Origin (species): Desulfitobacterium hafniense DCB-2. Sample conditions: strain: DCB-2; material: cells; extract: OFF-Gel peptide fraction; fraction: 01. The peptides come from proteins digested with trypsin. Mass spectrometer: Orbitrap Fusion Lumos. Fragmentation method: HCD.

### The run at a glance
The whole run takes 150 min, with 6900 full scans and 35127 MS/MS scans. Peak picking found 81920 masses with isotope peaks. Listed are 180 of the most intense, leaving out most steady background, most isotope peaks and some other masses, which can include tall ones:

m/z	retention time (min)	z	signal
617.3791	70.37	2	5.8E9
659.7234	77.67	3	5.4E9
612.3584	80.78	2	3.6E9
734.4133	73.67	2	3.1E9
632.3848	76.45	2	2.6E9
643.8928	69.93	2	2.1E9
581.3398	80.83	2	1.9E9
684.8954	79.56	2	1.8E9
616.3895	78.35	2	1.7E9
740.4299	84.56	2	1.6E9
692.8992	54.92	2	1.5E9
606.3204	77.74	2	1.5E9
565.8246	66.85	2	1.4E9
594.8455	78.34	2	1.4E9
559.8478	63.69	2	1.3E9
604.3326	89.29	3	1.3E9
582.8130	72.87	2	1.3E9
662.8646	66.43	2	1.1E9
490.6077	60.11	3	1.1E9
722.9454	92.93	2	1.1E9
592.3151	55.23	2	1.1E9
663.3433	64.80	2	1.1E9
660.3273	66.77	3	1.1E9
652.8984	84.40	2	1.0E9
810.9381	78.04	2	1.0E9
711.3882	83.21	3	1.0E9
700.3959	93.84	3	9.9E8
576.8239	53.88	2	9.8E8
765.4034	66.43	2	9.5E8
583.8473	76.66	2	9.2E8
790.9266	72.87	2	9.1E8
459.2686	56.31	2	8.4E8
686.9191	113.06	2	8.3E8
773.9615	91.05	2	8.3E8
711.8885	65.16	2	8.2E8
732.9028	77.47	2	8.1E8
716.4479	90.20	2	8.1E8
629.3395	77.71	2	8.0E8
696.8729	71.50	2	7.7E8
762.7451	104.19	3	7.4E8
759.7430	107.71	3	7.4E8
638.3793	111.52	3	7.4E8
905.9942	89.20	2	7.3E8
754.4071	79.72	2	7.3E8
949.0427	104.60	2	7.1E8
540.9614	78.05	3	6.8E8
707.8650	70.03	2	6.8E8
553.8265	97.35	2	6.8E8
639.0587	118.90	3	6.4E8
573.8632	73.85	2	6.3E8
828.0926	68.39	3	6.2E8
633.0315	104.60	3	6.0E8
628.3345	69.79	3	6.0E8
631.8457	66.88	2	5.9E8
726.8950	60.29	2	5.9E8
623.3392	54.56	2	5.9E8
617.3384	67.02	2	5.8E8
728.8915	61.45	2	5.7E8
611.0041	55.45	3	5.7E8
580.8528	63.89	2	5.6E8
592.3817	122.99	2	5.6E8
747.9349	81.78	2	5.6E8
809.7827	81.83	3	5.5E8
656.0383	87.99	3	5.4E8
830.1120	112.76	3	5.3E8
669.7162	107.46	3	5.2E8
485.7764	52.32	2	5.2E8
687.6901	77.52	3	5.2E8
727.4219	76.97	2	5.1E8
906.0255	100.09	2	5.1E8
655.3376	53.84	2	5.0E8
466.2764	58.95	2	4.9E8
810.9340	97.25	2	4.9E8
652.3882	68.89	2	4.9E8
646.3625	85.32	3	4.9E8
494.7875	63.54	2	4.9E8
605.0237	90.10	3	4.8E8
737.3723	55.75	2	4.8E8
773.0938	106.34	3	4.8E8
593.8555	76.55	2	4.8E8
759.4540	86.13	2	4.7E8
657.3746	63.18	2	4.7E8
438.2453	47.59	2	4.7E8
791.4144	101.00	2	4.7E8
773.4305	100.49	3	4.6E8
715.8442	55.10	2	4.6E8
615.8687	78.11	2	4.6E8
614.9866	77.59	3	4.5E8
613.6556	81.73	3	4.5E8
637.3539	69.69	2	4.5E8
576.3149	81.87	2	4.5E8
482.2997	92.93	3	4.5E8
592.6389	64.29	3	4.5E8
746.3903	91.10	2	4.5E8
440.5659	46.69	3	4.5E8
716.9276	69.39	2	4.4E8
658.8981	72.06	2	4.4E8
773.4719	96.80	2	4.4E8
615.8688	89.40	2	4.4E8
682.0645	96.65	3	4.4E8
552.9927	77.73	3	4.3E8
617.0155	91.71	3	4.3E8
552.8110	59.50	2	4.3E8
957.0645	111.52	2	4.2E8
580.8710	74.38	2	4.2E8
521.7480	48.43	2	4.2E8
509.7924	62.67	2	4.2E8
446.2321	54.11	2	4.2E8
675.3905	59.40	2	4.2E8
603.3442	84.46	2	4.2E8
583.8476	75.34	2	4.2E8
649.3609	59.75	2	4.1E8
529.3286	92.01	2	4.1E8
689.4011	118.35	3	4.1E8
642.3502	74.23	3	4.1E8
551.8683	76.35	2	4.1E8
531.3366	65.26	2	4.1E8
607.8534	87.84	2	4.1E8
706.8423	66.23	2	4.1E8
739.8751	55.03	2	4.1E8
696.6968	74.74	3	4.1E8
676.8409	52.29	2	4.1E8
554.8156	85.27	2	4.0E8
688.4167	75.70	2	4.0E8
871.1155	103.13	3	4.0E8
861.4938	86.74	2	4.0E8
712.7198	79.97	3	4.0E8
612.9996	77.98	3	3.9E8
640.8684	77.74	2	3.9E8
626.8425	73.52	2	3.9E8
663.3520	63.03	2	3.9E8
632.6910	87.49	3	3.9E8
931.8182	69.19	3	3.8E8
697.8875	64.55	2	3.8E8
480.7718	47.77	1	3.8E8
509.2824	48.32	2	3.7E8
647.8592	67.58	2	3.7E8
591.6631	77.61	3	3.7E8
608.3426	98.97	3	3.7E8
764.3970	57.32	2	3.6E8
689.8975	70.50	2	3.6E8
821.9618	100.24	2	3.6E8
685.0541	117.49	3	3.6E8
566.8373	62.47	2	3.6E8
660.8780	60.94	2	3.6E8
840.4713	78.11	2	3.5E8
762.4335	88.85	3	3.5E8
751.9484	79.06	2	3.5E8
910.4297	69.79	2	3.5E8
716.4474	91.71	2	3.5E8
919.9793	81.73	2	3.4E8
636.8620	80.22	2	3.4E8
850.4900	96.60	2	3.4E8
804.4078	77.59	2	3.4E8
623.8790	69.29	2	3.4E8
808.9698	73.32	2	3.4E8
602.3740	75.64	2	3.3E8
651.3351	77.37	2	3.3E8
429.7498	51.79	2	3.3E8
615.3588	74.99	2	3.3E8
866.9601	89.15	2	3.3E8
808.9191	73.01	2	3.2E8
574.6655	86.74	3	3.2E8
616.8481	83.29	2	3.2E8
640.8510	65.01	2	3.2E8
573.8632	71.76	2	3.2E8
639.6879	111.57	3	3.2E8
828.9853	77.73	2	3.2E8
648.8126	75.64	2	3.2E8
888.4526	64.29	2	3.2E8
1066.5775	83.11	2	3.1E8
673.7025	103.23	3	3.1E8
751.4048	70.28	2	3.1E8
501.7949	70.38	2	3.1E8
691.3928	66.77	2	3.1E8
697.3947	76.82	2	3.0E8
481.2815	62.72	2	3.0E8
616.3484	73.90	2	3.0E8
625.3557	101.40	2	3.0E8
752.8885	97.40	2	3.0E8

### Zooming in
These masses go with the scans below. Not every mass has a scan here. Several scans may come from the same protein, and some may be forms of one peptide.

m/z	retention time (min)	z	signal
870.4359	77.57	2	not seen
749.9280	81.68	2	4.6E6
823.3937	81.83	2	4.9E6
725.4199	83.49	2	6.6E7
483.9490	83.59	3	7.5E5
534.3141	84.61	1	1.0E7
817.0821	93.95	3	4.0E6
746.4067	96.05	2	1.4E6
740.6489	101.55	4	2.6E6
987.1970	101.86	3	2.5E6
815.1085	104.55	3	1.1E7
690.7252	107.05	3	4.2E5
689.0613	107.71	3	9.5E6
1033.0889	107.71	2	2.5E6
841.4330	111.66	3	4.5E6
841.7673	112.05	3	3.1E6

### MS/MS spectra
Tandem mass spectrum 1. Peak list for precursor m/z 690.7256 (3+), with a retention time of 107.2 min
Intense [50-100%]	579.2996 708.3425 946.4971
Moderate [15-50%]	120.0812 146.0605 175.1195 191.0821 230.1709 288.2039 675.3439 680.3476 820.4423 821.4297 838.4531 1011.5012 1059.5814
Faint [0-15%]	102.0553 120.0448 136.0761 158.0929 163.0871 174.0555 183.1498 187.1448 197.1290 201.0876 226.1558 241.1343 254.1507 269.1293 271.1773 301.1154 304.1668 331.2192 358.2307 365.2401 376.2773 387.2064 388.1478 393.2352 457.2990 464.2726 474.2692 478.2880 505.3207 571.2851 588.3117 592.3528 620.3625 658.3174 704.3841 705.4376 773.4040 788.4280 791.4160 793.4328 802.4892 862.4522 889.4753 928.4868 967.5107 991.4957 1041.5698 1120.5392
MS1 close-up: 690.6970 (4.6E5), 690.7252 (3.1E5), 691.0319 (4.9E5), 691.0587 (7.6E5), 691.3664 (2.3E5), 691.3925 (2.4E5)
Rank 1: (tmt)-QVYAEFLTSPLSEK(tmt) [90%]
Protein: Hydrogenase, Fe-only (Dhaf_4621, B8FXM1)
Peaks accounted for:
* 376.2773 = y1
* 505.3207 = y2
* 592.3528 = y3
* 705.4376 = y4
* 802.4892 = y5
* 358.2307 = b1
* 457.2990 = b2
* 620.3625 = b3
* 820.4423 = b5
* 967.5107 = b6
* 393.2352 = y5-NH3++
* 102.0553 = imm(E)
* 120.0812 = imm(F)
* 136.0761 = imm(Y)
* 230.1709 = cleaved tag

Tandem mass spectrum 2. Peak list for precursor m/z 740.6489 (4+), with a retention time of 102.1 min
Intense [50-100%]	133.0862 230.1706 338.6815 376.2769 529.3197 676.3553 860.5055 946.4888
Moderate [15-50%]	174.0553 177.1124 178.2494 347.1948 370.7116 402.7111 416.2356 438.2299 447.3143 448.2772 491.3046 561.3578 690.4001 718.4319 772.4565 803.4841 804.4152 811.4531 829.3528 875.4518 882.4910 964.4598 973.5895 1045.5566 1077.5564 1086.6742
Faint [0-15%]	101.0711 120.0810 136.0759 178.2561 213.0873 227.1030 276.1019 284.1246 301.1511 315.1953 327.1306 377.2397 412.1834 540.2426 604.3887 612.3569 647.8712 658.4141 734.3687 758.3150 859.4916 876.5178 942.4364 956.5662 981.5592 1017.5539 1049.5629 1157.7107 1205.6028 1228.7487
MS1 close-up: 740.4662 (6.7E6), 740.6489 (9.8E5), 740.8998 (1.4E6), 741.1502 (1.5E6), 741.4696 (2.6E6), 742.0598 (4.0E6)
Rank 1: (tmt)-GELM(ox)QAAVPEGQGAM(ox)AAILGLENAK(tmt) [99%]
Protein: Malonyl CoA-acyl carrier protein transacylase (Dhaf_3818, B8FRS4)
Peaks accounted for:
* 376.2769 = y1
* 447.3143 = y2
* 561.3578 = y3
* 690.4001 = y4
* 803.4841 = y5
* 860.5055 = y6
* 973.5895 = y7
* 1086.6742 = y8
* 1157.7107 = y9
* 1228.7487 = y10
* 416.2356 = b2
* 529.3197 = b3
* 676.3553 = b4
* 804.4152 = b5
* 875.4518 = b6
* 946.4888 = b7
* 1045.5566 = b8
* 956.5662 = y7-NH3
* 612.3569 = b4-CH4SO
* 811.4531 = b6-CH4SO
* 882.4910 = b7-CH4SO
* 981.5592 = b8-CH4SO
* 227.1030 = int(PE)
* 276.1019 = int(M(ox)Q)
* 284.1246 = int(PEG)
* 412.1834 = int(PEGQ)
* 540.2426 = int(PEGQGA)
* 101.0711 = imm(Q)
* 230.1706 = cleaved tag

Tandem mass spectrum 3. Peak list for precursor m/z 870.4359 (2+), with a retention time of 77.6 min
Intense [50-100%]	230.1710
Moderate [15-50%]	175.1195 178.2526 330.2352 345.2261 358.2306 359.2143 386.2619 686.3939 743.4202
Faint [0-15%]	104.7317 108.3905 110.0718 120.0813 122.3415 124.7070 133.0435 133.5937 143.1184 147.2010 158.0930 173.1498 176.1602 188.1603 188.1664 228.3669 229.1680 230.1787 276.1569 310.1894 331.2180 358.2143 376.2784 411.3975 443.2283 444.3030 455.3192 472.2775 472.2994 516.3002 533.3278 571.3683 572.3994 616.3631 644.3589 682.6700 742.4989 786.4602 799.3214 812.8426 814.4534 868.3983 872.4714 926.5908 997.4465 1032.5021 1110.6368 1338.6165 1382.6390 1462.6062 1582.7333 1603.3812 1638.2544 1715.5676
Rank 1: (tmt)-QTGQVEC(cam)FTDGLR [99%]
Protein: Peptide chain release factor 3 (prfC, B8G1M0)
Peaks accounted for:
* 175.1195 = y1
* 345.2261 = y3
* 868.3983 = y7
* 997.4465 = y8
* 1382.6390 = y12
* 358.2306 = b1
* 516.3002 = b3
* 644.3589 = b4
* 872.4714 = b6
* 1032.5021 = b7
* 158.0930 = y1-NH3
* 443.2283 = y4-NH3
* 330.2352 = a1
* 616.3631 = a4
* 120.0813 = imm(F)
* 133.0435 = imm(C(cam))
* 230.1710 = cleaved tag

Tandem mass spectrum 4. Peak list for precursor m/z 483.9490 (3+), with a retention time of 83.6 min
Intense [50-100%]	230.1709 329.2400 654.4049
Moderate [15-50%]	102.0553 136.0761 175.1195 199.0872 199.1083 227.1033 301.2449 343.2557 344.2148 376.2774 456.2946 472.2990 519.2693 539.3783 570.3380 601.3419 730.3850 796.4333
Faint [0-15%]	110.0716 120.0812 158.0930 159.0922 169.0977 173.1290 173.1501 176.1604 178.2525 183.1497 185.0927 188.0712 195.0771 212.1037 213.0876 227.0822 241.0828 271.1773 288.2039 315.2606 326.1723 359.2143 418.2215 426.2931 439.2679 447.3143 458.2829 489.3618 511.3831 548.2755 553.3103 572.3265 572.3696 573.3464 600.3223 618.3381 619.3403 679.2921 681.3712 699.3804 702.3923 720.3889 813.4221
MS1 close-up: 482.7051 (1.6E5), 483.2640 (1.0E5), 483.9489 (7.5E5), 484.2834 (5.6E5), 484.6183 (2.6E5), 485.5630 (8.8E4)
Rank 1: (tmt)-VPIDPENPALR [99%]
Protein: Hydrogenase, Fe-only (Dhaf_4621, B8FXM1)
Peaks accounted for:
* 175.1195 = y1
* 288.2039 = y2
* 456.2946 = y4
* 570.3380 = y5
* 699.3804 = y6
* 796.4333 = y7
* 329.2400 = b1
* 426.2931 = b2
* 539.3783 = b3
* 654.4049 = b4
* 158.0930 = y1-NH3
* 271.1773 = y2-NH3
* 439.2679 = y4-NH3
* 553.3103 = y5-NH3
* 681.3712 = y6-H2O
* 301.2449 = a1
* 511.3831 = a3
* 326.1723 = int(PID)
* 102.0553 = imm(E)
* 230.1709 = cleaved tag

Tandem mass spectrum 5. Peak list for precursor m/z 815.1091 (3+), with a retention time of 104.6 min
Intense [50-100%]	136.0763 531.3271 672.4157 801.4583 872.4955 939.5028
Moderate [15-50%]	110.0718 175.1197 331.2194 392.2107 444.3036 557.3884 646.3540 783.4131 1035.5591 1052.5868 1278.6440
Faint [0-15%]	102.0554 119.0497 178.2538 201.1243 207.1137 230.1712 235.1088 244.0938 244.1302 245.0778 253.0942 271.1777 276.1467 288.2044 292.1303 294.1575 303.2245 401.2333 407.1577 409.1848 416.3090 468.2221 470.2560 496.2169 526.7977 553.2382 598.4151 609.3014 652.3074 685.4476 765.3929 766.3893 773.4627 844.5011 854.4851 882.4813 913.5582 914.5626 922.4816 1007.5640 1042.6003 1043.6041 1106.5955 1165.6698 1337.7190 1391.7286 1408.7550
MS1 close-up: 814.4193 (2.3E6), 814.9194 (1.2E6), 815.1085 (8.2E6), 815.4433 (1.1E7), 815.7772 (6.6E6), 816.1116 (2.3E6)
Rank 1: (tmt)-TILDEAYAGDIIGVHDSGVLR [99%]
Protein: Peptide chain release factor 3 (prfC, B8G1M0)
Peaks accounted for:
* 175.1197 = y1
* 288.2044 = y2
* 531.3271 = y5
* 646.3540 = y6
* 783.4131 = y7
* 392.2107 = y7++
* 882.4813 = y8
* 939.5028 = y9
* 470.2560 = y9++
* 1052.5868 = y10
* 526.7977 = y10++
* 1165.6698 = y11
* 1337.7190 = y13
* 1408.7550 = y14
* 331.2194 = b1
* 444.3036 = b2
* 557.3884 = b3
* 672.4157 = b4
* 801.4583 = b5
* 872.4955 = b6
* 1035.5591 = b7
* 1106.5955 = b8
* 1278.6440 = b10
* 1391.7286 = b11
* 271.1777 = y2-NH3
* 766.3893 = y7-NH3
* 922.4816 = y9-NH3
* 854.4851 = b6-H2O
* 303.2245 = a1
* 416.3090 = a2
* 773.4627 = a5
* 844.5011 = a6
* 1007.5640 = a7
* 207.1137 = int(AY-CO)
* 235.1088 = int(AY)
* 244.0938 = int(AGD)
* 244.1302 = int(SGV)
* 245.0778 = int(DE)
* 253.0942 = int(HD)
* 292.1303 = int(YAG)
* 294.1575 = int(GVH)
* 407.1577 = int(YAGD)
* 409.1848 = int(GVHD)
* 102.0554 = imm(E)
* 110.0718 = imm(H)
* 136.0763 = imm(Y)
* 230.1712 = cleaved tag

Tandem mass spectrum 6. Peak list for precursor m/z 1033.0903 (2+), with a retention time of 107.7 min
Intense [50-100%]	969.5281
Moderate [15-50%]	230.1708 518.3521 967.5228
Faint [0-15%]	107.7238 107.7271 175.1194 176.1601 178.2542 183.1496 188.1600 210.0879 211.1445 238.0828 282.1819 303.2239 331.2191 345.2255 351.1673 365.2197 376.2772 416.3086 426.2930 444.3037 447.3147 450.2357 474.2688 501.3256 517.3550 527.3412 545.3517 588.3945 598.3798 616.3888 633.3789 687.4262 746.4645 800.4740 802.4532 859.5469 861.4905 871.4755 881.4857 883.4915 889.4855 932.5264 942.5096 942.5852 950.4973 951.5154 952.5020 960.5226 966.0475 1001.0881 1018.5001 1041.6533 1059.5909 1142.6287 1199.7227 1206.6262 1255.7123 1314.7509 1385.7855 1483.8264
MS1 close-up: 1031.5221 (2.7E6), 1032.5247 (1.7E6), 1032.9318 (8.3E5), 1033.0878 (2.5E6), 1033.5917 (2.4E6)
Rank 1: (tmt)-TLTAADSAVM(ox)LIDAAK(tmt) [99%]
Protein: Peptide chain release factor 3 (prfC, B8G1M0)
Peaks accounted for:
* 376.2772 = y1
* 447.3147 = y2
* 518.3521 = y3
* 633.3789 = y4
* 746.4645 = y5
* 859.5469 = y6
* 331.2191 = b1
* 444.3037 = b2
* 545.3517 = b3
* 616.3888 = b4
* 687.4262 = b5
* 802.4532 = b6
* 889.4855 = b7
* 960.5226 = b8
* 1059.5909 = b9
* 1206.6262 = b10
* 501.3256 = y3-NH3
* 942.5852 = y7-CH4SO
* 1041.6533 = y8-CH4SO
* 1199.7227 = y10-CH4SO
* 1314.7509 = y11-CH4SO
* 1385.7855 = y12-CH4SO
* 426.2930 = b2-H2O
* 527.3412 = b3-H2O
* 598.3798 = b4-H2O
* 871.4755 = b7-H2O
* 942.5096 = b8-H2O
* 1142.6287 = b10-CH4SO
* 1255.7123 = b11-CH4SO
* 1483.8264 = b13-CH4SO
* 303.2239 = a1
* 416.3086 = a2
* 517.3550 = a3
* 588.3945 = a4
* 861.4905 = a7
* 932.5264 = a8
* 1001.0881 = precursor-CH4SO++
* 230.1708 = cleaved tag

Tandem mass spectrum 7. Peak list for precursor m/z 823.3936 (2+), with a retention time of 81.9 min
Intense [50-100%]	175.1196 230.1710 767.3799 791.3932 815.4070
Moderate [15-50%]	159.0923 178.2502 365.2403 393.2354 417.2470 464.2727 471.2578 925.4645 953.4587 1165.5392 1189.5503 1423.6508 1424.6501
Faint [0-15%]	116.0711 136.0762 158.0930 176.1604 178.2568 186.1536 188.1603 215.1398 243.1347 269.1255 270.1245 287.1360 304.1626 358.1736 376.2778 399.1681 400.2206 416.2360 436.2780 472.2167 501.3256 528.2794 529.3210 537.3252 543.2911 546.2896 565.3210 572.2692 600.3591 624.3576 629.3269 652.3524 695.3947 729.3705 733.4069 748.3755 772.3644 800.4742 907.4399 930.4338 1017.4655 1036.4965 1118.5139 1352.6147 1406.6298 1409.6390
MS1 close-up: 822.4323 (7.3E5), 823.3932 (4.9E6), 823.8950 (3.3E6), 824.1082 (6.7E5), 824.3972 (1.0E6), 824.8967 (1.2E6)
Rank 1: (tmt)-YATSDWM(ox)ELER [99%]
Protein: Peptide chain release factor 3 (prfC, B8G1M0)
Peaks accounted for:
* 175.1196 = y1
* 304.1626 = y2
* 417.2470 = y3
* 546.2896 = y4
* 393.2354 = b1
* 464.2727 = b2
* 565.3210 = b3
* 652.3524 = b4
* 767.3799 = b5
* 953.4587 = b6
* 158.0930 = y1-NH3
* 287.1360 = y2-NH3
* 400.2206 = y3-NH3
* 528.2794 = y4-H2O
* 629.3269 = y5-CH4SO
* 815.4070 = y6-CH4SO
* 930.4338 = y7-CH4SO
* 1017.4655 = y8-CH4SO
* 1118.5139 = y9-CH4SO
* 1189.5503 = y10-CH4SO
* 1036.4965 = b7-CH4SO
* 1165.5392 = b8-CH4SO
* 365.2403 = a1
* 436.2780 = a2
* 537.3252 = a3
* 624.3576 = a4
* 925.4645 = a6
* 791.3932 = precursor-CH4SO++
* 136.0762 = imm(Y)
* 159.0923 = imm(W)
* 230.1710 = cleaved tag

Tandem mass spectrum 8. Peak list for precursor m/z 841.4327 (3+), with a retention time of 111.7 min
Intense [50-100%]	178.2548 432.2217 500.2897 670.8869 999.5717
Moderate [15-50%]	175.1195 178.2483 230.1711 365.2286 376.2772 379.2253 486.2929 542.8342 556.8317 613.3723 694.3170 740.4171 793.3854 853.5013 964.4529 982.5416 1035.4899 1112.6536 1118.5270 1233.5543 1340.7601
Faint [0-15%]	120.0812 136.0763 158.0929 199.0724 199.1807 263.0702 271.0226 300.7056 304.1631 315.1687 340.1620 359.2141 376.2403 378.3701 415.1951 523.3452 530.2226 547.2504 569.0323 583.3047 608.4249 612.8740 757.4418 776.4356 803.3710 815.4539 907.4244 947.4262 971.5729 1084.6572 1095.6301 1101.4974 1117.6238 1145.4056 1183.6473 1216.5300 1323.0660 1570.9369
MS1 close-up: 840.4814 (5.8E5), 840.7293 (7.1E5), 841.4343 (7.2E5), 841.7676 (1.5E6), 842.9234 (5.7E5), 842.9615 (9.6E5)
Rank 1: (tmt)-LREEIELLDM(ox)AGNVFDQER [99%]
Protein: Peptide chain release factor 3 (prfC, B8G1M0)
Peaks accounted for:
* 175.1195 = y1
* 304.1631 = y2
* 432.2217 = y3
* 547.2504 = y4
* 694.3170 = y5
* 793.3854 = y6
* 907.4244 = y7
* 964.4529 = y8
* 1035.4899 = y9
* 757.4418 = b4
* 379.2253 = b4++
* 999.5717 = b6
* 500.2897 = b6++
* 1112.6536 = b7
* 556.8317 = b7++
* 613.3723 = b8++
* 1340.7601 = b9
* 670.8869 = b9++
* 158.0929 = y1-NH3
* 415.1951 = y3-NH3
* 530.2226 = y4-NH3
* 947.4262 = y8-NH3
* 1118.5270 = y10-CH4SO
* 1233.5543 = y11-CH4SO
* 740.4171 = b4-NH3
* 853.5013 = b5-NH3
* 982.5416 = b6-NH3
* 1095.6301 = b7-NH3
* 971.5729 = a6
* 1084.6572 = a7
* 263.0702 = int(DM(ox))
* 120.0812 = imm(F)
* 230.1711 = cleaved tag

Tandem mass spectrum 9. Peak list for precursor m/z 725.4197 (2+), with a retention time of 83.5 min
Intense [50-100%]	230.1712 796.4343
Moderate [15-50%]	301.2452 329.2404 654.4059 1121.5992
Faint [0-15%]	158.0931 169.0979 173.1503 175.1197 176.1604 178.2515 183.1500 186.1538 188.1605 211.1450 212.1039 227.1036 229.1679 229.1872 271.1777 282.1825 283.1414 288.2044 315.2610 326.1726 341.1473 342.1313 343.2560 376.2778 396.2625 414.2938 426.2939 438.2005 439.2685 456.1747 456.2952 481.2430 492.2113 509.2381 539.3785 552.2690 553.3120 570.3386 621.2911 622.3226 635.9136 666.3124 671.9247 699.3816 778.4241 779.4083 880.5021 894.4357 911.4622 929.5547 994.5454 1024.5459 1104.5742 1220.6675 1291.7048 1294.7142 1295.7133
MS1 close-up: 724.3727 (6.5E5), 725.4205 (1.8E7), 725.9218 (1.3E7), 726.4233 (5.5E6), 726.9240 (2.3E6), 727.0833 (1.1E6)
The same neutral mass as scan 4, in a different charge state and at about the same time. The peaks in common include that scan's b3, b4, y1, y2, y4, y5, y6 and y7.
Rank 1: (tmt)-VPIDPENPALR [99%]
Protein: Hydrogenase, Fe-only (Dhaf_4621, B8FXM1)
Peaks accounted for:
* 175.1197 = y1
* 288.2044 = y2
* 456.2952 = y4
* 570.3386 = y5
* 699.3816 = y6
* 796.4343 = y7
* 911.4622 = y8
* 1024.5459 = y9
* 1121.5992 = y10
* 329.2404 = b1
* 426.2939 = b2
* 539.3785 = b3
* 654.4059 = b4
* 880.5021 = b6
* 994.5454 = b7
* 158.0931 = y1-NH3
* 271.1777 = y2-NH3
* 439.2685 = y4-NH3
* 553.3120 = y5-NH3
* 778.4241 = y7-H2O
* 779.4083 = y7-NH3
* 894.4357 = y8-NH3
* 1104.5742 = y10-NH3
* 301.2452 = a1
* 169.0979 = int(PA)
* 183.1500 = int(PI-CO)
* 211.1450 = int(PI)
* 212.1039 = int(NP)
* 227.1036 = int(PE)
* 282.1825 = int(PAL)
* 283.1414 = int(NPA)
* 326.1726 = int(PID)
* 341.1473 = int(PEN)
* 342.1313 = int(DPE)
* 438.2005 = int(PENP)
* 456.1747 = int(DPEN)
* 509.2381 = int(PENPA)
* 552.2690 = int(PIDPE)
* 622.3226 = int(PENPAL)
* 666.3124 = int(PIDPEN)
* 230.1712 = cleaved tag

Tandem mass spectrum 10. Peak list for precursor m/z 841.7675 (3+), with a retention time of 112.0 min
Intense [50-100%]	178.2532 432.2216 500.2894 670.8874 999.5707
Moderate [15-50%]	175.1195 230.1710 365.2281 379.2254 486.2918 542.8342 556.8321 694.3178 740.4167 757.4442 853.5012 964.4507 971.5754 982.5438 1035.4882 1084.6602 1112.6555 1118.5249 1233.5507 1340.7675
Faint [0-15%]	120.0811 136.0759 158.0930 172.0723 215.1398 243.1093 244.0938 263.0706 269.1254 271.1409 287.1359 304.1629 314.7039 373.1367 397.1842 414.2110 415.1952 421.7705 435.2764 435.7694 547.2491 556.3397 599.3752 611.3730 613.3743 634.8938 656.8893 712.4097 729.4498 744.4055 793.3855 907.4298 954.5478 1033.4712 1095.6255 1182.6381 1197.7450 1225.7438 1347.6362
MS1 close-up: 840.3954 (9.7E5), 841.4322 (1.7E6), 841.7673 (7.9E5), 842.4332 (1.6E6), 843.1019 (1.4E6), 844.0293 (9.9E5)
Rank 1: (tmt)-LREEIELLDM(ox)AGNVFDQER via the M+1 peak [99%]
Protein: Peptide chain release factor 3 (prfC, B8G1M0)
Peaks accounted for:
* 175.1195 = y1
* 304.1629 = y2
* 432.2216 = y3
* 547.2491 = y4
* 694.3178 = y5
* 793.3855 = y6
* 907.4298 = y7
* 964.4507 = y8
* 1035.4882 = y9
* 314.7039 = b3++
* 757.4442 = b4
* 379.2254 = b4++
* 435.7694 = b5++
* 999.5707 = b6
* 500.2894 = b6++
* 1112.6555 = b7
* 556.8321 = b7++
* 1225.7438 = b8
* 613.3743 = b8++
* 1340.7675 = b9
* 670.8874 = b9++
* 744.4055 = b10++
* 158.0930 = y1-NH3
* 287.1359 = y2-NH3
* 414.2110 = y3-H2O
* 415.1952 = y3-NH3
* 1118.5249 = y10-CH4SO
* 1233.5507 = y11-CH4SO
* 611.3730 = b3-NH3
* 740.4167 = b4-NH3
* 853.5012 = b5-NH3
* 982.5438 = b6-NH3
* 1095.6255 = b7-NH3
* 729.4498 = a4
* 971.5754 = a6
* 1084.6602 = a7
* 1197.7450 = a8
* 172.0723 = int(GN)
* 243.1093 = int(AGN)
* 244.0938 = int(DQ)
* 263.0706 = int(DM(ox))
* 271.1409 = int(GNV)
* 373.1367 = int(DQE)
* 120.0811 = imm(F)
* 230.1710 = cleaved tag

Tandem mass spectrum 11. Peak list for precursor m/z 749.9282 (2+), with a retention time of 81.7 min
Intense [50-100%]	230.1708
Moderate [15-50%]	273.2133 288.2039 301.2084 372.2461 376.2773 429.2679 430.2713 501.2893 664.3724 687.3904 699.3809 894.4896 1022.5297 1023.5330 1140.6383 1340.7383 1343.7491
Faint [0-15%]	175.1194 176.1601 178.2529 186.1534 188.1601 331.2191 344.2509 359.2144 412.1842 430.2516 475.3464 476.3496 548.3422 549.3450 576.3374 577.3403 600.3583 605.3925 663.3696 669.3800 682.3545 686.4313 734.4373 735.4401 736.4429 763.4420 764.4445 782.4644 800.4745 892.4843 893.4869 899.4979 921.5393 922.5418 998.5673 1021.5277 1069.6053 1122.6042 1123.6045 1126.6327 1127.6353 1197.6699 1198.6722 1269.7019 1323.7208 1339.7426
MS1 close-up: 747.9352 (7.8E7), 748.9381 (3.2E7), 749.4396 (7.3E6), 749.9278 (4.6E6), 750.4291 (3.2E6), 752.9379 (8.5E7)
Rank 1: (tmt)-EAAVSIPGAGEIR [99%]
Protein: Hydrogenase, Fe-only (Dhaf_4621, B8FXM1)
Peaks accounted for:
* 175.1194 = y1
* 288.2039 = y2
* 699.3809 = y7
* 899.4979 = y9
* 998.5673 = y10
* 1069.6053 = y11
* 1140.6383 = y12
* 359.2144 = b1
* 430.2516 = b2
* 501.2893 = b3
* 600.3583 = b4
* 687.3904 = b5
* 800.4745 = b6
* 682.3545 = y7-NH3
* 1123.6045 = y12-NH3
* 669.3800 = b5-H2O
* 782.4644 = b6-H2O
* 331.2191 = a1
* 412.1842 = int(PGAGE)
* 230.1708 = cleaved tag

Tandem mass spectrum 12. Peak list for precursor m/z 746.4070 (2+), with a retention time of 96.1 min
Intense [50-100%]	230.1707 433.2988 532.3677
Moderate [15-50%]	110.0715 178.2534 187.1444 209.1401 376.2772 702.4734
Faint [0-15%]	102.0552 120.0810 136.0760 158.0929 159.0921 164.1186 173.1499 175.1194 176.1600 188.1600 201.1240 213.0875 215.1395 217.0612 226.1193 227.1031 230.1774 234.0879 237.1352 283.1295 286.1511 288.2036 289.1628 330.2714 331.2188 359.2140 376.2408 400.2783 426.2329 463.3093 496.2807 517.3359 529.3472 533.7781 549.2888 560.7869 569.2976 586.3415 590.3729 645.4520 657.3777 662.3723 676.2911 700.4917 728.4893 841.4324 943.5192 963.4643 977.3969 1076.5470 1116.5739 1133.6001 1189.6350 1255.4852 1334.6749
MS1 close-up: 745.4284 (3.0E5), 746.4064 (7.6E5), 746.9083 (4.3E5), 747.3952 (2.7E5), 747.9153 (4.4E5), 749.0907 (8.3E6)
Rank 1: (tmt)-EW(kyn)IGEDLLQR [40%] or none of these [60%]
Protein: Peptide chain release factor 3 (prfC, B8G1M0), if the peptide is right
Peaks accounted for:
* 175.1194 = y1
* 529.3472 = y4
* 943.5192 = y8
* 1133.6001 = y9
* 359.2140 = b1
* 549.2888 = b2
* 662.3723 = b3
* 963.4643 = b6
* 1076.5470 = b7
* 1189.6350 = b8
* 158.0929 = y1-NH3
* 286.1511 = y2-NH3
* 1116.5739 = y9-NH3
* 331.2188 = a1
* 102.0552 = imm(E)
* 159.0921 = imm(W)
* 230.1707 = cleaved tag

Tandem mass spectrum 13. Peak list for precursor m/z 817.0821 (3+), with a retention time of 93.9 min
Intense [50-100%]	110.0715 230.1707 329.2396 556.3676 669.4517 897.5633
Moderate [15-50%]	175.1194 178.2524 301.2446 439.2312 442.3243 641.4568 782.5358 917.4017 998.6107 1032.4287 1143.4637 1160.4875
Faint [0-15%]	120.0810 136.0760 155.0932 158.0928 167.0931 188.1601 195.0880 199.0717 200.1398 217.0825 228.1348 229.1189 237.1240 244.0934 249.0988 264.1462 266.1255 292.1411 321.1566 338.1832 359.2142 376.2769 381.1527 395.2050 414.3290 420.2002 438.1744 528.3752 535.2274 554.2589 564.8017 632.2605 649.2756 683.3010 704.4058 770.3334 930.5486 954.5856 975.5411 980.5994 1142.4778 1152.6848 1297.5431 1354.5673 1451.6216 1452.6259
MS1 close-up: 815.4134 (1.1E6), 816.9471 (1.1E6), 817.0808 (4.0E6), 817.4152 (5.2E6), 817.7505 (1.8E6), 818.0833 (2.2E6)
Rank 1: (tmt)-VINILDTPGHQDFSEDTYR [99%]
Protein: Peptide chain release factor 3 (prfC, B8G1M0)
Peaks accounted for:
* 175.1194 = y1
* 338.1832 = y2
* 439.2312 = y3
* 554.2589 = y4
* 683.3010 = y5
* 770.3334 = y6
* 917.4017 = y7
* 1032.4287 = y8
* 1160.4875 = y9
* 1297.5431 = y10
* 649.2756 = y10++
* 1354.5673 = y11
* 1451.6216 = y12
* 329.2396 = b1
* 442.3243 = b2
* 556.3676 = b3
* 669.4517 = b4
* 782.5358 = b5
* 897.5633 = b6
* 998.6107 = b7
* 1152.6848 = b9
* 158.0928 = y1-NH3
* 321.1566 = y2-NH3
* 1142.4778 = y9-H2O
* 1143.4637 = y9-NH3
* 980.5994 = b7-H2O
* 301.2446 = a1
* 414.3290 = a2
* 528.3752 = a3
* 641.4568 = a4
* 167.0931 = int(GH-CO)
* 195.0880 = int(GH)
* 199.0717 = int(DT-H2O)
* 200.1398 = int(IN-CO)
* 217.0825 = int(DT)
* 228.1348 = int(IN)
* 229.1189 = int(LD)
* 244.0934 = int(QD)
* 266.1255 = int(HQ)
* 292.1411 = int(PGH)
* 381.1527 = int(HQD)
* 420.2002 = int(PGHQ)
* 438.1744 = int(GHQD)
* 535.2274 = int(PGHQD)
* 110.0715 = imm(H)
* 120.0810 = imm(F)
* 136.0760 = imm(Y)
* 230.1707 = cleaved tag
* 1452.6259 = y12 isotope

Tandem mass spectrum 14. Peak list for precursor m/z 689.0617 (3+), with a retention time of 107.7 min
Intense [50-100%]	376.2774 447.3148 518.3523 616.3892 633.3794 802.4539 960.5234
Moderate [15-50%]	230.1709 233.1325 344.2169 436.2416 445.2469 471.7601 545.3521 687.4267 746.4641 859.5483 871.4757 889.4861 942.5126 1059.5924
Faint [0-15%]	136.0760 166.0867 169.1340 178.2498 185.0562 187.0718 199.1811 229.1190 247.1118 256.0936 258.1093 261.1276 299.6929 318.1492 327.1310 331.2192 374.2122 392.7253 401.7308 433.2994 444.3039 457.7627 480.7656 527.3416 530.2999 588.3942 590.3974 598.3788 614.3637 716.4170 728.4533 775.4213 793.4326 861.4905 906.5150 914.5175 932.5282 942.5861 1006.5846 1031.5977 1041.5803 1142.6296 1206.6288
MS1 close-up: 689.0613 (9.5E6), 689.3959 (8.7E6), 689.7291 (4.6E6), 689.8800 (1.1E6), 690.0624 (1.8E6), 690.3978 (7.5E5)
The same neutral mass as scan 6, in a different charge state and at about the same time. Recurring here: that scan's b9, b10, y1, y2, y3, y4, y5 and y6.
Rank 1: (tmt)-TLTAADSAVM(ox)LIDAAK(tmt) [99%]
Protein: Peptide chain release factor 3 (prfC, B8G1M0)
Peaks accounted for:
* 376.2774 = y1
* 447.3148 = y2
* 518.3523 = y3
* 633.3794 = y4
* 746.4641 = y5
* 859.5483 = y6
* 1006.5846 = y7
* 331.2192 = b1
* 444.3039 = b2
* 545.3521 = b3
* 616.3892 = b4
* 687.4267 = b5
* 802.4539 = b6
* 889.4861 = b7
* 960.5234 = b8
* 1059.5924 = b9
* 1206.6288 = b10
* 728.4533 = y5-H2O
* 942.5861 = y7-CH4SO
* 527.3416 = b3-H2O
* 598.3788 = b4-H2O
* 871.4757 = b7-H2O
* 942.5126 = b8-H2O
* 1041.5803 = b9-H2O
* 1142.6296 = b10-CH4SO
* 588.3942 = a4
* 861.4905 = a7
* 932.5282 = a8
* 1031.5977 = a9
* 187.0718 = int(AD)
* 229.1190 = int(ID)
* 233.1325 = int(M(ox)L-CO)
* 247.1118 = int(VM(ox))
* 258.1093 = int(AAD)
* 261.1276 = int(M(ox)L)
* 318.1492 = int(AVM(ox))
* 374.2122 = int(M(ox)LI)
* 230.1709 = cleaved tag

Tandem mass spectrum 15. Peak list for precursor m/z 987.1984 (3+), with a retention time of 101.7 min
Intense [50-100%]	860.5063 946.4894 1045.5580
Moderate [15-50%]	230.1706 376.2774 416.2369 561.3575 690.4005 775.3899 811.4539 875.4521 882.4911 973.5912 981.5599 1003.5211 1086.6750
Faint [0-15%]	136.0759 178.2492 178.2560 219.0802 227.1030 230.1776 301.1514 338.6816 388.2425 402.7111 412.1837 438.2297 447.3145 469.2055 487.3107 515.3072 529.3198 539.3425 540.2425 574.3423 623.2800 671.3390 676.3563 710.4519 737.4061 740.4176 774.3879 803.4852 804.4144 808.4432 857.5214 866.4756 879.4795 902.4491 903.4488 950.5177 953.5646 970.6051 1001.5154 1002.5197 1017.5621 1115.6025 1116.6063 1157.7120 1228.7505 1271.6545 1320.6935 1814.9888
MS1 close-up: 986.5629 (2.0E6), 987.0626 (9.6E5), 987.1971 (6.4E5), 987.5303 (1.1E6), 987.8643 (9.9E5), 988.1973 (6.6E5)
The same neutral mass as scan 2, at another charge and at about the same time. The peaks in common include scan 2's y3, y4, y5, y6, y7, y8, y9 and y10.
Rank 1: (tmt)-GELM(ox)QAAVPEGQGAM(ox)AAILGLENAK(tmt) [99%]
Protein: Malonyl CoA-acyl carrier protein transacylase (Dhaf_3818, B8FRS4)
Peaks accounted for:
* 376.2774 = y1
* 447.3145 = y2
* 561.3575 = y3
* 690.4005 = y4
* 803.4852 = y5
* 860.5063 = y6
* 973.5912 = y7
* 1086.6750 = y8
* 1157.7120 = y9
* 1228.7505 = y10
* 416.2369 = b2
* 529.3198 = b3
* 676.3563 = b4
* 804.4144 = b5
* 875.4521 = b6
* 946.4894 = b7
* 1045.5580 = b8
* 1271.6545 = b10
* 740.4176 = b5-CH4SO
* 811.4539 = b6-CH4SO
* 882.4911 = b7-CH4SO
* 981.5599 = b8-CH4SO
* 388.2425 = a2
* 1017.5621 = a8
* 219.0802 = int(AM(ox))
* 227.1030 = int(PE)
* 412.1837 = int(PEGQ)
* 469.2055 = int(PEGQG)
* 540.2425 = int(PEGQGA)
* 230.1706 = cleaved tag

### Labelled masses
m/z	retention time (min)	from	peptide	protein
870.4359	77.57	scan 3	(tmt)-QTGQVEC(cam)FTDGLR	prfC
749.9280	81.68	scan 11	(tmt)-EAAVSIPGAGEIR	Hydrogenase, Fe-only (B8FXM1)
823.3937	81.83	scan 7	(tmt)-YATSDWM(ox)ELER	prfC
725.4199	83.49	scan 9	(tmt)-VPIDPENPALR	Hydrogenase, Fe-only (B8FXM1)
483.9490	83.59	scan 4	(tmt)-VPIDPENPALR	Hydrogenase, Fe-only (B8FXM1)
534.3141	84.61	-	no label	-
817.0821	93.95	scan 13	(tmt)-VINILDTPGHQDFSEDTYR	prfC
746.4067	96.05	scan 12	(tmt)-EW(kyn)IGEDLLQR (only a guess)	prfC, if the peptide is right
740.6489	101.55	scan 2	(tmt)-GELM(ox)QAAVPEGQGAM(ox)AAILGLENAK(tmt)	Malonyl CoA-acyl carrier protein transacylase (B8FRS4)
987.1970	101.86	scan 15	(tmt)-GELM(ox)QAAVPEGQGAM(ox)AAILGLENAK(tmt)	Malonyl CoA-acyl carrier protein transacylase (B8FRS4)
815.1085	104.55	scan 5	(tmt)-TILDEAYAGDIIGVHDSGVLR	prfC
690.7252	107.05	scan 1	(tmt)-QVYAEFLTSPLSEK(tmt)	Hydrogenase, Fe-only (B8FXM1)
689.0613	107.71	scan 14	(tmt)-TLTAADSAVM(ox)LIDAAK(tmt)	prfC
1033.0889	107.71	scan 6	(tmt)-TLTAADSAVM(ox)LIDAAK(tmt)	prfC
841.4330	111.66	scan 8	(tmt)-LREEIELLDM(ox)AGNVFDQER	prfC
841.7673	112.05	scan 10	(tmt)-LREEIELLDM(ox)AGNVFDQER via the M+1 peak	prfC

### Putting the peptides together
- Scans 1, 4, 9 and 11: 3 peptides of Hydrogenase, Fe-only (Dhaf_4621, B8FXM1). These scans cover residues 69-79, 393-405 and 486-499 of its 527 residues.
- Scans 3, 5, 6, 7, 8, 10, 13 and 14: 6 peptides of Peptide chain release factor 3 (prfC, B8G1M0). These scans cover residues 53-63, 82-116, 185-197, 226-244 and 353-373 of its 529 residues. Scan 12 may belong here too.